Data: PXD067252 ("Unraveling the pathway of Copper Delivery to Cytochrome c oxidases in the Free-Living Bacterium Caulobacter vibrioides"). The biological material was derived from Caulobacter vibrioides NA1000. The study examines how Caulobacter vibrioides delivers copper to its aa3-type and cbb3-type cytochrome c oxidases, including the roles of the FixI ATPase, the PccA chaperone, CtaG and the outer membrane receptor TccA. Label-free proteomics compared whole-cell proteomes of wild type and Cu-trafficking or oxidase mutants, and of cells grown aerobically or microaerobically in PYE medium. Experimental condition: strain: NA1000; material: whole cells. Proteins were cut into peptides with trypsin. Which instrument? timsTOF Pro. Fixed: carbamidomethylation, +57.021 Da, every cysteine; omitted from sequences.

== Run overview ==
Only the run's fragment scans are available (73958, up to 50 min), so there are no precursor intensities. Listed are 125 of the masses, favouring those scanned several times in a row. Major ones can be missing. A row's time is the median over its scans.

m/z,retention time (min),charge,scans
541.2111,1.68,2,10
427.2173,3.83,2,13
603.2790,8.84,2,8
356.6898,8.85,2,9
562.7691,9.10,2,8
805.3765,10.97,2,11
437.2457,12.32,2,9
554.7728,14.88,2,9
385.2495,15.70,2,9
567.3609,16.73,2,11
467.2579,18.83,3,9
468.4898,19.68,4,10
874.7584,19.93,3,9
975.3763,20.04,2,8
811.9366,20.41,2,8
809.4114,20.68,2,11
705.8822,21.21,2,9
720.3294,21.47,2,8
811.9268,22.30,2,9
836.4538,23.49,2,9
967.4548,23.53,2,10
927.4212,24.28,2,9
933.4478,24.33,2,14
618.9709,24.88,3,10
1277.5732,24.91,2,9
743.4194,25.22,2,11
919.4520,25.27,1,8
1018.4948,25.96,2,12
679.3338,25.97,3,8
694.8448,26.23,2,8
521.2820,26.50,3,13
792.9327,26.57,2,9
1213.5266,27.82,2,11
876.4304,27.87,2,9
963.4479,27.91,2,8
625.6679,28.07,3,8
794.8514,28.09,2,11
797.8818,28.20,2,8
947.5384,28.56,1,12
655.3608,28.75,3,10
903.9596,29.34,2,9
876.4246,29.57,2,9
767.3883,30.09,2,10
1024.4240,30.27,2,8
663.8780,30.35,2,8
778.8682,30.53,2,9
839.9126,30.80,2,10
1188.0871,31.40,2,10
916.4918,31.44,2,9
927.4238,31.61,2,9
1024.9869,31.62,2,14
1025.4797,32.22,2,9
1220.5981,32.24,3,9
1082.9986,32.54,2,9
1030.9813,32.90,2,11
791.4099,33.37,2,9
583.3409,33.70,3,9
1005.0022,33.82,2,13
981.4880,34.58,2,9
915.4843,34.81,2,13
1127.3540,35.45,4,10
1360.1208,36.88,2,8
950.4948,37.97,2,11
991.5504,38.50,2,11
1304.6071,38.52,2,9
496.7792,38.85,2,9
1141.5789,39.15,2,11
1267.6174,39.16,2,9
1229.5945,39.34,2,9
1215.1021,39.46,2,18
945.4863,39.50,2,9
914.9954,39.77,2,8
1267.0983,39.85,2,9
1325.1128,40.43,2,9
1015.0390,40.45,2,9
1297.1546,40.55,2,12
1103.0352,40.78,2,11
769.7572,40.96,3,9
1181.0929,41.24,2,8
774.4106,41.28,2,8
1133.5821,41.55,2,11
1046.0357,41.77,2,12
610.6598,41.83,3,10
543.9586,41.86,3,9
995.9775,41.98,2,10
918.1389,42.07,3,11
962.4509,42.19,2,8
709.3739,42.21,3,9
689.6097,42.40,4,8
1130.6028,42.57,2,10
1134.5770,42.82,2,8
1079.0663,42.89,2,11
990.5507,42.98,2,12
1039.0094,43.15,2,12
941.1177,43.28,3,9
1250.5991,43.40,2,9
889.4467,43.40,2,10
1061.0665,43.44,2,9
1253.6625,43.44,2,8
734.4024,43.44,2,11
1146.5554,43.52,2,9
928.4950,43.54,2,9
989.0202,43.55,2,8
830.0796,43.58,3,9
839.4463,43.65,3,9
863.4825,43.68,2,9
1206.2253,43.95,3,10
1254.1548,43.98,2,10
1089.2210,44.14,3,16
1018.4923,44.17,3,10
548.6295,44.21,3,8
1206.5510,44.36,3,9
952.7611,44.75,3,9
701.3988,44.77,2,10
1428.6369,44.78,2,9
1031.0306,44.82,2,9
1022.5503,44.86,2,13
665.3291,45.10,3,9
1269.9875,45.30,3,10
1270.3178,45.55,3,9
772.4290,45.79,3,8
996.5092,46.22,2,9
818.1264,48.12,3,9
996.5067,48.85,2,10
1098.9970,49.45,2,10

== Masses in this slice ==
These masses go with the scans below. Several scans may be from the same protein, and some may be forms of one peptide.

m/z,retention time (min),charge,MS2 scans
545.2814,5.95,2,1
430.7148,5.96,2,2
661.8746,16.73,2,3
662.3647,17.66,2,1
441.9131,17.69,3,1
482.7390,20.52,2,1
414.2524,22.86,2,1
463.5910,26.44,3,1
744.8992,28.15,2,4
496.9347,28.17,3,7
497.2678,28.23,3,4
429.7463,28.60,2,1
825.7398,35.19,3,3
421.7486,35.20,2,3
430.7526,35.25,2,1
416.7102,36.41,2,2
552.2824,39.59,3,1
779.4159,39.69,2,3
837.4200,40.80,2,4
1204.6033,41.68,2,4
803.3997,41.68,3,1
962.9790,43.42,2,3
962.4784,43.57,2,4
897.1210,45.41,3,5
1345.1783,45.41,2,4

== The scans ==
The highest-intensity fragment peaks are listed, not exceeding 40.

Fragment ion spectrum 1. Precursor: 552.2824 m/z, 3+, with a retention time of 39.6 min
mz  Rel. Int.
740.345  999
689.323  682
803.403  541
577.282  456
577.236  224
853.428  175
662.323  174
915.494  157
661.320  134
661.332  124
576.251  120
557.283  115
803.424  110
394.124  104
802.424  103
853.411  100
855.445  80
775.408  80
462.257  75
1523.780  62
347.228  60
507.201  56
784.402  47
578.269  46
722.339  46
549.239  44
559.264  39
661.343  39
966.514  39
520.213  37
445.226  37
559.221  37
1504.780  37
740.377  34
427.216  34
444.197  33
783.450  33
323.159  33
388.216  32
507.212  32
Peaks accounted for:
347.228,y3 +LSK
462.257,y4 +D
577.282,y5 +D
740.345,y6 +Y
853.428,y7 +I
427.216,y7++
966.514,y8 +I
576.251,b6
802.424,b8 +LI
915.494,b9 +I
445.226,y4-NH3
559.264,y5-H2O
722.339,y6-H2O
559.221,b6-NH3
784.402,b8-H2O
394.124,int YDD
Top hit: D[Dehydrated]NGLHGLIIYDDLSK
Probability correct: 0.80
Close rivals: none found
Source protein: ATP synthase subunit alpha (atpA, B8H5I2), if the peptide is right

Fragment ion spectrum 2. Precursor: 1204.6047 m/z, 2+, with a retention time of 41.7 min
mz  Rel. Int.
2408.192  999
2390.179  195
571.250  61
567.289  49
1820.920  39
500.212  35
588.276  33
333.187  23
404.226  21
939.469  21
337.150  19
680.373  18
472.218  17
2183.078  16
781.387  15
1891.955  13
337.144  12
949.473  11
Peaks accounted for:
333.187,y3 +GTR
404.226,y4 +A
567.289,y5 +Y
680.373,y6 +I
939.469,y8 +CV
1820.920,y16
1891.955,y17 +A
2183.078,y19 +QY
588.276,b5
337.150,b3-NH3
500.212,b4-NH3
571.250,b5-NH3
781.387,b7-NH3
2408.192,p
Top hit: QPQYAPLSVEEQVCVIYAGTR
Probability correct: 0.90
Close rivals: none found
Source protein: ATP synthase subunit alpha (atpA, B8H5I2)

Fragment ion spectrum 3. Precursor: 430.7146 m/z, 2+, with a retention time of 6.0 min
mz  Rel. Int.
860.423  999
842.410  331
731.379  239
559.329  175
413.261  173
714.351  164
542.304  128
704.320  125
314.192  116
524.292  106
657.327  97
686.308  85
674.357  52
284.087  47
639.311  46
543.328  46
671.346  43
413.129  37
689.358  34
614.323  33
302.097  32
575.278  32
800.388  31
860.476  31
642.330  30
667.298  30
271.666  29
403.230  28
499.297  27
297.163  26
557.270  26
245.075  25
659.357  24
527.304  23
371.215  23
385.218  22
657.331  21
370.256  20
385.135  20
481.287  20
Peaks accounted for:
559.329,y4
674.357,y5 +D
731.379,y6 +G
302.097,b3 +EGD
686.308,b6 +EVR
314.192,y2-NH3
413.261,y3-NH3
542.304,y4-NH3
657.331,y5-NH3
714.351,y6-NH3
284.087,b3-H2O
413.129,b4-H2O
860.423,p
385.218,int EVR
Top hit: EGDEVRR
Probability correct: 0.90
Close rivals: none found
Source protein: ATP synthase subunit alpha (atpA, B8H5I2)

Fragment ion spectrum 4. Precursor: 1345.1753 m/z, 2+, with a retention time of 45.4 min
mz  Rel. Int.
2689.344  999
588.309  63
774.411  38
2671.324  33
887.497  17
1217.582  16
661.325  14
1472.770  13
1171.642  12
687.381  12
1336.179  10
Peaks accounted for:
588.309,y6
687.381,y7 +V
774.411,y8 +S
887.497,y9 +L
1171.642,y12 +GQV
1472.770,y15 +SDV
661.325,b6
1217.582,b12
1336.179,p-H2O++
2689.344,p
Top hit: SQIANFGEEAAVSDVGQVLSVGDGIAR
Probability correct: 0.90
Close rivals: none found
Source protein: ATP synthase subunit alpha (atpA, B8H5I2)

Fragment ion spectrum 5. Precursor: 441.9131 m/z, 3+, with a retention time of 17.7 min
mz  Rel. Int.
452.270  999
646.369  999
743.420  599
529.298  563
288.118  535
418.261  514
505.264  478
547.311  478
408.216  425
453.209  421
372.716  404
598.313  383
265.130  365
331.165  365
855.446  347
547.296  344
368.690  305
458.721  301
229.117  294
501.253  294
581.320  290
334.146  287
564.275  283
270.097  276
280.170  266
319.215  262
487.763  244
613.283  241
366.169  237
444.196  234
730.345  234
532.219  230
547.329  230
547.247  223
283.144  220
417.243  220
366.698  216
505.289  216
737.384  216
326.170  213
Peaks accounted for:
418.261,y4
646.369,y6 +VQ[Deamidated]
743.420,y7 +P
505.264,y9++ +HE
598.313,y11++ +SV
529.298,y5-H2O
564.275,b5-NH3
331.165,b6-NH3++
229.117,int VQ[Deamidated]
288.118,int Q[Deamidated]TG
326.170,int EPV
Top hit: KSVHEPVQ[Deamidated]TGLK
Probability correct: 0.99
Close rivals: none found
Source protein: ATP synthase subunit alpha (atpA, B8H5I2)

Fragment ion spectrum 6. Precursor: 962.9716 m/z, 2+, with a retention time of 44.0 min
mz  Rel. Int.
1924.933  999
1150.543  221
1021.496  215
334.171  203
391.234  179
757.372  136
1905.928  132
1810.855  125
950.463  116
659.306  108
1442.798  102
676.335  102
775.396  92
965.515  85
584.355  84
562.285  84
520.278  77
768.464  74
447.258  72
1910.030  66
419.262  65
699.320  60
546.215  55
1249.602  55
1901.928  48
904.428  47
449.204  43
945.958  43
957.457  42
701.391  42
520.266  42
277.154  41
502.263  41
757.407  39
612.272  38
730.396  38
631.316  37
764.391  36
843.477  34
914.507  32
Peaks accounted for:
391.234,y3 +FPK
520.278,y4 +E
764.391,y6 +ML
950.463,y8 +GE
1021.496,y9 +A
1150.543,y10 +Q[Deamidated]
1249.602,y11 +V
277.154,b2 +IY
334.171,b3 +G
447.258,b4 +L
562.285,b5 +D
676.335,b6 +N
775.396,b7 +V
904.428,b8 +Q[Deamidated]
502.263,y4-H2O
659.306,b6-NH3
957.457,b9-H2O
419.262,a4
1924.933,p
449.204,int YGLD
Top hit: IYGLDNVQ[Deamidated]AGEMLEFPK
Probability correct: 0.99
Close rivals: none found
Source protein: ATP synthase subunit alpha (atpA, B8H5I2)

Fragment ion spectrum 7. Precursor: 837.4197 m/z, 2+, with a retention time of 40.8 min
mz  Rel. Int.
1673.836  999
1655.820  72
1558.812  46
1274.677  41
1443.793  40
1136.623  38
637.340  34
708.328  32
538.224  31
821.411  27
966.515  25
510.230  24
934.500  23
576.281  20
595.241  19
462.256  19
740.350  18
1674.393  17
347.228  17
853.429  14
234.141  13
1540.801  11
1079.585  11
Peaks accounted for:
234.141,y2 +SK
347.228,y3 +L
462.256,y4 +D
740.350,y6 +YD
853.429,y7 +I
966.515,y8 +I
1079.585,y9 +L
1136.623,y10 +G
637.340,y11++ +H
1443.793,y13 +GL
1558.812,y14 +N[Deamidated]
538.224,b5
595.241,b6 +G
708.328,b7 +L
821.411,b8 +I
934.500,b9 +I
1540.801,y14-H2O
510.230,a5
1673.836,p
Top hit: DN[Deamidated]GLHGLIIYDDLSK
Probability correct: 0.98
Close rivals: none found
Source protein: ATP synthase subunit alpha (atpA, B8H5I2)

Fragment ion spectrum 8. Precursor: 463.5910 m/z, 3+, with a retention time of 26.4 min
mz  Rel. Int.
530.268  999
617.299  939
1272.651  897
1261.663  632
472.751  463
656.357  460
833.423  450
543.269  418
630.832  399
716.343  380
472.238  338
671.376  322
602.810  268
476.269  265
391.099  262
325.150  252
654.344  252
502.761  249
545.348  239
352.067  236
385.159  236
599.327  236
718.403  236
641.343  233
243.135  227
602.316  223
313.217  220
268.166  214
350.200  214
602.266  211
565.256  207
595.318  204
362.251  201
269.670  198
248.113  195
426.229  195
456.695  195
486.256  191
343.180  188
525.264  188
Peaks accounted for:
476.269,y4
718.403,y6 +LE
833.423,y7 +D
595.318,y10++ +LDK
630.832,y11++ +A
671.376,b6
472.751,y8-NH3++
530.268,y9-NH3++
269.670,b5-H2O++
654.344,b6-NH3
472.238,int LDKD
486.256,int KDLE
Top hit: KALDKDLEN[Deamidated]TLK
Probability correct: 0.70
Close rivals: none found
Source protein: ATP synthase subunit alpha (atpA, B8H5I2), if the peptide is right

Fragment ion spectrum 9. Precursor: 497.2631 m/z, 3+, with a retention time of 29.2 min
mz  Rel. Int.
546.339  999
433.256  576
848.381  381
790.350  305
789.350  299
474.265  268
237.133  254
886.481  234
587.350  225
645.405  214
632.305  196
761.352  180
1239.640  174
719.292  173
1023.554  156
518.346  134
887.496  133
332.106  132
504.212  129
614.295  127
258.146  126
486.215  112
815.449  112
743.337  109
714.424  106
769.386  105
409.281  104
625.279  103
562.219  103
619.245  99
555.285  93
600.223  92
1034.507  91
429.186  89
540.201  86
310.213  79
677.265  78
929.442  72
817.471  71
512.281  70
Peaks accounted for:
474.265,y4
587.350,y5 +L
1023.554,y9
512.281,y9++
1239.640,y11 +SQ[Deamidated]
790.350,b7
Top hit: LHSQ[Deamidated]HADLLEGIR
Probability correct: 0.95
Close rivals: none found
Source protein: ATP synthase subunit alpha (atpA, B8H5I2)

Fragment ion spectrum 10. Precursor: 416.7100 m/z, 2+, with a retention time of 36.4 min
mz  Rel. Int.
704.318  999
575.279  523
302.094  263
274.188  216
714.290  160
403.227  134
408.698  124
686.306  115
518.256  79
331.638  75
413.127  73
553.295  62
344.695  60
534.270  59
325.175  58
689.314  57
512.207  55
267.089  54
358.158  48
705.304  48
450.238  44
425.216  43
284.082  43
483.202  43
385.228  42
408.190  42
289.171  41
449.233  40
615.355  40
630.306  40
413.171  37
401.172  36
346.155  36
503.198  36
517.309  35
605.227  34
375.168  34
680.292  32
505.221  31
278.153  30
Peaks accounted for:
274.188,y2 +VR
403.227,y3 +E
518.256,y4 +D
575.279,y5 +G
704.318,y6 +E
686.306,y6-H2O
413.171,b4-NH3
Top hit: KEGDEVR
Probability correct: 0.99
Close rivals: none found
Source protein: ATP synthase subunit alpha (atpA, B8H5I2)

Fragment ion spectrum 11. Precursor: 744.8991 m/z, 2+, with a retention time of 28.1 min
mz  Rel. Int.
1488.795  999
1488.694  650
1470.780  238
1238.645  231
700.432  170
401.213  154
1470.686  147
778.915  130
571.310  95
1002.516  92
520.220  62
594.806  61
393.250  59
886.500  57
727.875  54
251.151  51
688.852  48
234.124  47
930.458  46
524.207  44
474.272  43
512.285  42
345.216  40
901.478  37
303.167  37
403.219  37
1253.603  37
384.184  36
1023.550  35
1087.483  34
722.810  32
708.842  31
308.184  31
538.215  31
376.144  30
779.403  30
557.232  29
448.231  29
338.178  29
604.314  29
Compared with scan 9, this peptide measures about 0.98 Da lighter. Shared peaks include that scan's y4, y9 and y9++. Moved by the same mass: that scan's y11 to 1238.645.
Peaks accounted for:
474.272,y4
700.432,y6 +LL
886.500,y8 +AD
1023.550,y9 +H
512.285,y9++
1238.645,y11 +SQ
251.151,b2 +LH
338.178,b3 +S
448.231,b4-H2O
1488.795,p
Top hit: LHSQHADLLEGIR
Probability correct: 0.99
Close rivals: none found
Source protein: ATP synthase subunit alpha (atpA, B8H5I2)

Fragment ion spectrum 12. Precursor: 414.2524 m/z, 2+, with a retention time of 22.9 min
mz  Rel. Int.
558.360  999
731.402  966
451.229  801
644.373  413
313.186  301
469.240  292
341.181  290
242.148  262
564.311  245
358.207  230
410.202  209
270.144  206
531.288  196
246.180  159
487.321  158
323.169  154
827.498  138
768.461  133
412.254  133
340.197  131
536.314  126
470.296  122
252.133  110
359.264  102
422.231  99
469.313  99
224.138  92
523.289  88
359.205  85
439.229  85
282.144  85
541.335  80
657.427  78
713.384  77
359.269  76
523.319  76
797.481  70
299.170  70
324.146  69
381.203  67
Peaks accounted for:
246.180,y2 +VK
359.264,y3 +I
487.321,y4 +Q
558.360,y5 +A
657.427,y6 +V
270.144,b3 +ST[Dehydrated]V
341.181,b4 +A
469.240,b5 +Q
469.313,y4-H2O
470.296,y4-NH3
541.335,y5-NH3
252.133,b3-H2O
323.169,b4-H2O
451.229,b5-H2O
564.311,b6-H2O
242.148,a3
313.186,a4
827.498,p
299.170,int VAQ
412.254,int VAQI
Top hit: ST[Dehydrated]VAQIVK
Probability correct: 0.50
Close rivals: S[Dehydrated]TVAQIVK (0.40)
Source protein: ATP synthase subunit alpha (atpA, B8H5I2)

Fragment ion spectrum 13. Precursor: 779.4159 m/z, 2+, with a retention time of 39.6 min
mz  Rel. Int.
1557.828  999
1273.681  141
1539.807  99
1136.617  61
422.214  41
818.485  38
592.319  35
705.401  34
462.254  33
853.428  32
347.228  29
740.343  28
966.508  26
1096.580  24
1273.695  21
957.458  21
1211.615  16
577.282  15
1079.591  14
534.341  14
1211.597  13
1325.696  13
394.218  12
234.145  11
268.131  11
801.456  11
Compared with scan 7, the neutral mass is about 116.01 Da lighter. Recurring here: that scan's y2, y3, y4, y6, y7, y8, y9 and y10. Moved by the same mass: that scan's b5 to 422.214 (b4 here), b7 to 592.319 (b6 here), b8 to 705.401 (b7 here), b9 to 818.485 (b8 here).
Peaks accounted for:
234.145,y2 +SK
347.228,y3 +L
462.254,y4 +D
577.282,y5 +D
740.343,y6 +Y
853.428,y7 +I
966.508,y8 +I
1079.591,y9 +L
1136.617,y10 +G
1273.681,y11 +H
422.214,b4
592.319,b6 +GL
705.401,b7 +I
818.485,b8 +I
1096.580,b10 +YD
1211.597,b11 +D
268.131,b3-NH3
801.456,b8-NH3
394.218,a4
1557.828,p
Top hit: NGLHGLIIYDDLSK
Probability correct: 0.99
Close rivals: none found
Source protein: ATP synthase subunit alpha (atpA, B8H5I2)

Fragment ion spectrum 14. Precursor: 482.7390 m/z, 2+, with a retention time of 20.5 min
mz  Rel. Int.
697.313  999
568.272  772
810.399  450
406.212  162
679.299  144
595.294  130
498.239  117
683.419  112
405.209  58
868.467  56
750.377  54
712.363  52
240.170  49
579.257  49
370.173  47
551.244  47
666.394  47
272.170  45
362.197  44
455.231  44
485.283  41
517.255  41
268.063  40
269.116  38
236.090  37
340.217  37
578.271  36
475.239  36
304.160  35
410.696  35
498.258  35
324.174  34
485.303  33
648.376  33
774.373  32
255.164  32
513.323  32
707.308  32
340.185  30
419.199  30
Peaks accounted for:
304.160,y2 +ER
405.209,y3 +T
568.272,y4 +Y
697.313,y5 +E
810.399,y6 +I
551.244,y4-NH3
679.299,y5-H2O
240.170,a3
340.185,int PIE
Top hit: GPIEYTER
Probability correct: 0.99
Close rivals: none found
Source protein: ATP synthase subunit alpha (atpA, B8H5I2) (or a close relative)

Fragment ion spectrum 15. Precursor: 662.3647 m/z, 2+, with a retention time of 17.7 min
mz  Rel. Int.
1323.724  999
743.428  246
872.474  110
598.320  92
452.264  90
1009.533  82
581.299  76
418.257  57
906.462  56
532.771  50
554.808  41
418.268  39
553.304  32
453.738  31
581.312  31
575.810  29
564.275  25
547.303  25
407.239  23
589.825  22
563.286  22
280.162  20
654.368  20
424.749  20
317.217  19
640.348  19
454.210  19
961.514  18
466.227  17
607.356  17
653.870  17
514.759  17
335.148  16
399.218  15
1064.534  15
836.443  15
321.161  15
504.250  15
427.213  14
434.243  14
Same neutral mass as scan 5, in a different charge state and at about the same time. Shared peaks include that scan's y4, y7 and y11++.
Peaks accounted for:
317.217,y3 +GLK
418.268,y4 +T
547.303,y5 +Q[Deamidated]
743.428,y7 +PV
872.474,y8 +E
1009.533,y9 +H
554.808,y10++ +V
598.320,y11++ +S
452.264,b4
581.299,b5 +E
906.462,b8 +PVQ[Deamidated]
453.738,b8++
1064.534,b10 +TG
532.771,b10++
434.243,b4-H2O
563.286,b5-H2O
564.275,b5-NH3
1323.724,p
Top hit: KSVHEPVQ[Deamidated]TGLK
Probability correct: 0.99
Close rivals: none found
Source protein: ATP synthase subunit alpha (atpA, B8H5I2)

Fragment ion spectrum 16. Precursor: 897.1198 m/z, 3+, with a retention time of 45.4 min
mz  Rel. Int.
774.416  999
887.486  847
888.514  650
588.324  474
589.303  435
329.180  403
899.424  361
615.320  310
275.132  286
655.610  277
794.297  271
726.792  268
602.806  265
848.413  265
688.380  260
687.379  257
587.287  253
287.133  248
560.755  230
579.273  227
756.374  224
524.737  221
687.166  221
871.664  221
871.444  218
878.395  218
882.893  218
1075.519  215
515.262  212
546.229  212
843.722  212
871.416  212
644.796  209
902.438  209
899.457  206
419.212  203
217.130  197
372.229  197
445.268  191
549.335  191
Same neutral mass as scan 4, in a different charge state and at about the same time. Recurring here: that scan's y7, y8 and y9.
Peaks accounted for:
687.379,y7
774.416,y8 +S
887.486,y9 +L
329.180,b3 +SQI
Top hit: SQIANFGEEAAVSDVGQVLSVGDGIAR
Probability correct: 0.60
Close rivals: none found
Source protein: ATP synthase subunit alpha (atpA, B8H5I2), if the peptide is right

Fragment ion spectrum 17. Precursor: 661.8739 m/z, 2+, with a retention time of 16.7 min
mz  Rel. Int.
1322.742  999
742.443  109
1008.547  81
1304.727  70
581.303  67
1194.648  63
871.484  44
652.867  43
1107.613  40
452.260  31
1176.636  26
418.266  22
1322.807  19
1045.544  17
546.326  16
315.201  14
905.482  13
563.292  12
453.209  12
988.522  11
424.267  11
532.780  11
Compared with scan 15, this peptide measures about 0.98 Da lighter. The peaks in common include that scan's b4, b5 and y4. Shifted by that mass: that scan's b8 to 905.482, y5 to 546.326, y7 to 742.443, y8 to 871.484, y9 to 1008.547.
Peaks accounted for:
418.266,y4
546.326,y5 +Q
742.443,y7 +PV
871.484,y8 +E
1008.547,y9 +H
1107.613,y10 +V
1194.648,y11 +S
315.201,b3 +KSV
452.260,b4 +H
581.303,b5 +E
905.482,b8 +PVQ
1176.636,b11 +TGL
563.292,b5-H2O
988.522,b9-H2O
1045.544,b10-H2O
424.267,a4
652.867,p-H2O++
1322.742,p
453.209,int SVHE
Top hit: KSVHEPVQTGLK
Probability correct: 0.99
Close rivals: none found
Source protein: ATP synthase subunit alpha (atpA, B8H5I2)

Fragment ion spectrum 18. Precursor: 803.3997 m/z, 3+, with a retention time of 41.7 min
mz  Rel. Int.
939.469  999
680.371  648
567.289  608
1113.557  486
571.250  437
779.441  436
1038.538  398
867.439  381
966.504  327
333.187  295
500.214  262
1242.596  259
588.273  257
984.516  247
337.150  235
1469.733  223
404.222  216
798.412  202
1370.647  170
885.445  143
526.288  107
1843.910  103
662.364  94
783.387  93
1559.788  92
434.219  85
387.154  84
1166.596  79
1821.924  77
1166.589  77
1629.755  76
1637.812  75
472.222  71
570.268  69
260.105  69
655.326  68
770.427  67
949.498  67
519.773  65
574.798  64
The same neutral mass as scan 2, at another charge and at about the same time. Shared peaks include that scan's b5, y3, y4, y5, y6 and y8.
Peaks accounted for:
333.187,y3 +GTR
404.222,y4 +A
567.289,y5 +Y
680.371,y6 +I
779.441,y7 +V
939.469,y8 +C
1038.538,y9 +V
519.773,y9++
1166.596,y10 +Q
588.273,b5
798.412,b7 +PL
885.445,b8 +S
984.516,b9 +V
1113.557,b10 +E
1242.596,b11 +E
1370.647,b12 +Q
1469.733,b13 +V
1629.755,b14 +C
662.364,y6-H2O
574.798,y10-H2O++
337.150,b3-NH3
500.214,b4-NH3
570.268,b5-H2O
571.250,b5-NH3
867.439,b8-H2O
966.504,b9-H2O
260.105,int VC
526.288,int PLSVE
655.326,int PLSVEE
Top hit: QPQYAPLSVEEQVCVIYAGTR
Probability correct: 0.99
Close rivals: none found
Source protein: ATP synthase subunit alpha (atpA, B8H5I2)

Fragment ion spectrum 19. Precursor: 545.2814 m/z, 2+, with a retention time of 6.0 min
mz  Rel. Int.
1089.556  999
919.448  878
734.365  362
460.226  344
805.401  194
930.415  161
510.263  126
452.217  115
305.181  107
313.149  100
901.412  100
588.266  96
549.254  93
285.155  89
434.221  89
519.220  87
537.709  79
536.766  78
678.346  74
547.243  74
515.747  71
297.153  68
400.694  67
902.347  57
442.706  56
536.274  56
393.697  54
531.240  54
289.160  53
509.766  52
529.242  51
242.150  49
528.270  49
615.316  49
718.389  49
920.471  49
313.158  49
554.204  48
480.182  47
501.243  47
Peaks accounted for:
305.181,y3 +SAK
434.221,y4 +E
549.254,y5 +D
734.365,y7 +GK
805.401,y8 +A
919.448,y9 +N
460.226,y9++
509.766,y10++ +V
285.155,b3 +AVN
531.240,y5-H2O
501.243,y10-NH3++
536.274,p-H2O++
536.766,p-NH3++
1089.556,p
Top hit: AVNAGKDESAK
Probability correct: 0.99
Close rivals: none found
Source protein: ATP synthase subunit alpha (atpA, B8H5I2)

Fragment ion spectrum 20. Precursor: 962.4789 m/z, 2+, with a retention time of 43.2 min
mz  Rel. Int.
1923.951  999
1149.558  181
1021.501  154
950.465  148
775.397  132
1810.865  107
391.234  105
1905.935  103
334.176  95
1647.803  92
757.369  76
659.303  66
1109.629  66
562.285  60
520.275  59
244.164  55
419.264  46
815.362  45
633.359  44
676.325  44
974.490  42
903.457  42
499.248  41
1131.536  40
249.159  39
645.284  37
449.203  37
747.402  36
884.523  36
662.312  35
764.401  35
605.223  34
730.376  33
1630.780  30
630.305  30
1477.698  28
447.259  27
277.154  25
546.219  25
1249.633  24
Against scan 6, this peptide measures about 0.99 Da lighter. Shared peaks include scan 6's b5, b6, b7, y3, y4, y6, y8 and y9. Moved by the same mass: that scan's b8 to 903.457, y10 to 1149.558.
Peaks accounted for:
244.164,y2 +PK
391.234,y3 +F
520.275,y4 +E
633.359,y5 +L
764.401,y6 +M
950.465,y8 +GE
1021.501,y9 +A
1149.558,y10 +Q
1477.698,y13 +DNV
1647.803,y15 +GL
1810.865,y16 +Y
277.154,b2 +IY
334.176,b3 +G
447.259,b4 +L
562.285,b5 +D
676.325,b6 +N
775.397,b7 +V
903.457,b8 +Q
974.490,b9 +A
1630.780,y15-NH3
659.303,b6-NH3
249.159,a2
419.264,a4
747.402,a7
1923.951,p
449.203,int YGLD
Top hit: IYGLDNVQAGEMLEFPK
Probability correct: 0.99
Close rivals: none found
Source protein: ATP synthase subunit alpha (atpA, B8H5I2)
Likely interfering peptide: LDCDTPLPQPLDALTVR (2+), giving b5 605.223, b7 815.362, y8 884.523, y10 1109.629

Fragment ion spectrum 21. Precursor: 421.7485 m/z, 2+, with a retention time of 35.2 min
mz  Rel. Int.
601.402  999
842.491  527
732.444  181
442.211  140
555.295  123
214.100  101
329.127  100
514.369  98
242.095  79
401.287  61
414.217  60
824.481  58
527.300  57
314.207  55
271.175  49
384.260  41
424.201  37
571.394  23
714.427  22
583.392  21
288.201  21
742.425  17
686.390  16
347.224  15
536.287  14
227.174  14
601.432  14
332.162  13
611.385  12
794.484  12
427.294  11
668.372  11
Peaks accounted for: nothing assigned
Top hit: no peptide assigned

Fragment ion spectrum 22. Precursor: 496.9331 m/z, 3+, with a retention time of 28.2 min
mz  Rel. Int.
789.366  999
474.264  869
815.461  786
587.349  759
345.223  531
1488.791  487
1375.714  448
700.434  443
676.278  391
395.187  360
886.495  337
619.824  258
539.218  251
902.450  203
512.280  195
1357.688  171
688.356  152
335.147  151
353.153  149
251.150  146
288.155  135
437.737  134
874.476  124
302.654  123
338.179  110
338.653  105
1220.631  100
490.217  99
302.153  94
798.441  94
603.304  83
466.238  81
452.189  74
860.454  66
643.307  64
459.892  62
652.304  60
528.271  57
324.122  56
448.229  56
The same neutral mass as scan 11, at another charge and at about the same time. Recurring here: scan 11's b2, b3, y4, y6, y8 and y9++.
Peaks accounted for:
345.223,y3 +GIR
474.264,y4 +E
587.349,y5 +L
700.434,y6 +L
815.461,y7 +D
886.495,y8 +A
512.280,y9++ +H
619.824,y11++ +SQ
1375.714,y12 +H
688.356,y12++
251.150,b2 +LH
338.179,b3 +S
466.238,b4 +Q
603.304,b5 +H
302.153,b5++
789.366,b7 +AD
395.187,b7++
902.450,b8 +L
798.441,y7-NH3
1220.631,y11-H2O
1357.688,y12-H2O
448.229,b4-H2O
1488.791,p
335.147,int HSQ-H2O
353.153,int HSQ
452.189,int QHAD
490.217,int HSQH
Top hit: LHSQHADLLEGIR
Probability correct: 0.99
Close rivals: none found
Source protein: ATP synthase subunit alpha (atpA, B8H5I2)

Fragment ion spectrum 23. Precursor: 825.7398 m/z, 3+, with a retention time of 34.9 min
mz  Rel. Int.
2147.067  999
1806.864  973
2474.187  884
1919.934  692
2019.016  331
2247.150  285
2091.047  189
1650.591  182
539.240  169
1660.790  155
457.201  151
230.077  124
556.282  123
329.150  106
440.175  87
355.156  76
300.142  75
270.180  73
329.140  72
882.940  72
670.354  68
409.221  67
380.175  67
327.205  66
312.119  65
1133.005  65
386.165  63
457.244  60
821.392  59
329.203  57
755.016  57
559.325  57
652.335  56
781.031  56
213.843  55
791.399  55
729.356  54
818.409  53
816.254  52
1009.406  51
Peaks accounted for:
559.325,y4
1806.864,y15
1919.934,y16 +I
2019.016,y17 +V
2147.067,y19 +GA
230.077,b2 +DN
329.150,b3 +V
386.165,b4 +G
457.201,b5 +A
556.282,b6 +V
729.356,y12-NH3++
821.392,y14-H2O++
312.119,b3-NH3
440.175,b5-NH3
539.240,b6-NH3
652.335,b7-NH3
Top hit: DNVGAVIFGQDQ[Deamidated]EIKEGDEVRR
Probability correct: 0.40
Close rivals: DNVGAVIFGQ[Deamidated]DQEIKEGDEVRR (0.40)
Source protein: ATP synthase subunit alpha (atpA, B8H5I2), if the peptide is right

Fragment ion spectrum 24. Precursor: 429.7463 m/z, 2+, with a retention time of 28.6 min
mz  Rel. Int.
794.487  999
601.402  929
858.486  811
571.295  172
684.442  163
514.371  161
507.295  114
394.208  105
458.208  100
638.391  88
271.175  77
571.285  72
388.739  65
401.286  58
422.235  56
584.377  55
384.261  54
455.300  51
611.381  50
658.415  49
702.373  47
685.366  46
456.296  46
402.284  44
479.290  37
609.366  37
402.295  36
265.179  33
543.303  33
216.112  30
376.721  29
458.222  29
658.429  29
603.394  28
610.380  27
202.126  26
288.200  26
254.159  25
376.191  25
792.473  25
Peaks accounted for: nothing assigned
Top hit: unidentified

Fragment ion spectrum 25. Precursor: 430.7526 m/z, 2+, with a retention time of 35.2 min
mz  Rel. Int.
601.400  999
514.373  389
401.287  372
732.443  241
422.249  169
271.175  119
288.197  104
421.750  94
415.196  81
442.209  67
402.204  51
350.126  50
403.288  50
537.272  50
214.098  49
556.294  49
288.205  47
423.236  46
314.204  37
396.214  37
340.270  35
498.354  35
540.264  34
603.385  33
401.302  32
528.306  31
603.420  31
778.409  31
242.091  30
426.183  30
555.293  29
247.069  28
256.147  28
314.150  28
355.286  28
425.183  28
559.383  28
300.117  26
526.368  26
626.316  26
Peaks accounted for:
288.205,y2 +LR
401.287,y3 +L
514.373,y4 +L
601.400,y5 +S
732.443,y6 +M
271.175,y2-NH3
242.091,b2-H2O
442.209,b4-H2O
555.293,b5-H2O
421.750,p-H2O++
422.249,p-NH3++
Top hit: QMSLLLR
Probability correct: 0.99
Close rivals: none found
Source protein: ATP synthase subunit alpha (atpA, B8H5I2)

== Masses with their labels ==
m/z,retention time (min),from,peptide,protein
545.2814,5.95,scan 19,AVNAGKDESAK,atpA
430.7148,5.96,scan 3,EGDEVRR,atpA
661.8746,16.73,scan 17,KSVHEPVQTGLK,atpA
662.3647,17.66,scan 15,KSVHEPVQ[Deamidated]TGLK,atpA
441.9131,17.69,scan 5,KSVHEPVQ[Deamidated]TGLK,atpA
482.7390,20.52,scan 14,GPIEYTER,atpA (or a close relative)
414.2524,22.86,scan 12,ST[Dehydrated]VAQIVK (site uncertain),atpA
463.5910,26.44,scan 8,KALDKDLEN[Deamidated]TLK (uncertain),"atpA, if the peptide is right"
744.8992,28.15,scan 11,LHSQHADLLEGIR,atpA
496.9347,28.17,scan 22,LHSQHADLLEGIR,atpA
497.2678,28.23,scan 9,LHSQ[Deamidated]HADLLEGIR,atpA
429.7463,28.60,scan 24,unlabelled,-
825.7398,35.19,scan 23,DNVGAVIFGQDQ[Deamidated]EIKEGDEVRR (only a guess),"atpA, if the peptide is right"
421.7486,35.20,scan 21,unlabelled,-
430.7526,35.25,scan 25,QMSLLLR,atpA
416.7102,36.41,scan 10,KEGDEVR,atpA
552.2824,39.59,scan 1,D[Dehydrated]NGLHGLIIYDDLSK (uncertain),"atpA, if the peptide is right"
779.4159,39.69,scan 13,NGLHGLIIYDDLSK,atpA
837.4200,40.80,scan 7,DN[Deamidated]GLHGLIIYDDLSK,atpA
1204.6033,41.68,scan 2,QPQYAPLSVEEQVCVIYAGTR,atpA
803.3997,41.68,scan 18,QPQYAPLSVEEQVCVIYAGTR,atpA
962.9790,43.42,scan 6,IYGLDNVQ[Deamidated]AGEMLEFPK,atpA
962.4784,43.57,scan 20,IYGLDNVQAGEMLEFPK,atpA
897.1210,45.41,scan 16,SQIANFGEEAAVSDVGQVLSVGDGIAR (uncertain),"atpA, if the peptide is right"
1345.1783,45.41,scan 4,SQIANFGEEAAVSDVGQVLSVGDGIAR,atpA

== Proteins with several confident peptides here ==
- Scans 2, 3, 4, 5, 6, 7, 9, 10, 11, 12, 13, 14, 15, 17, 18, 19, 20, 22 and 25: 13 peptides of ATP synthase subunit alpha (atpA, B8H5I2). These scans cover residues 14-57, 84-91, 120-127, 141-152, 189-199, 212-219, 260-274, 281-287, 431-451 and 473-485 of its 510 residues. 1 of the peptides could also come from a close relative. Scans 1, 8, 16 and 23 may belong here too.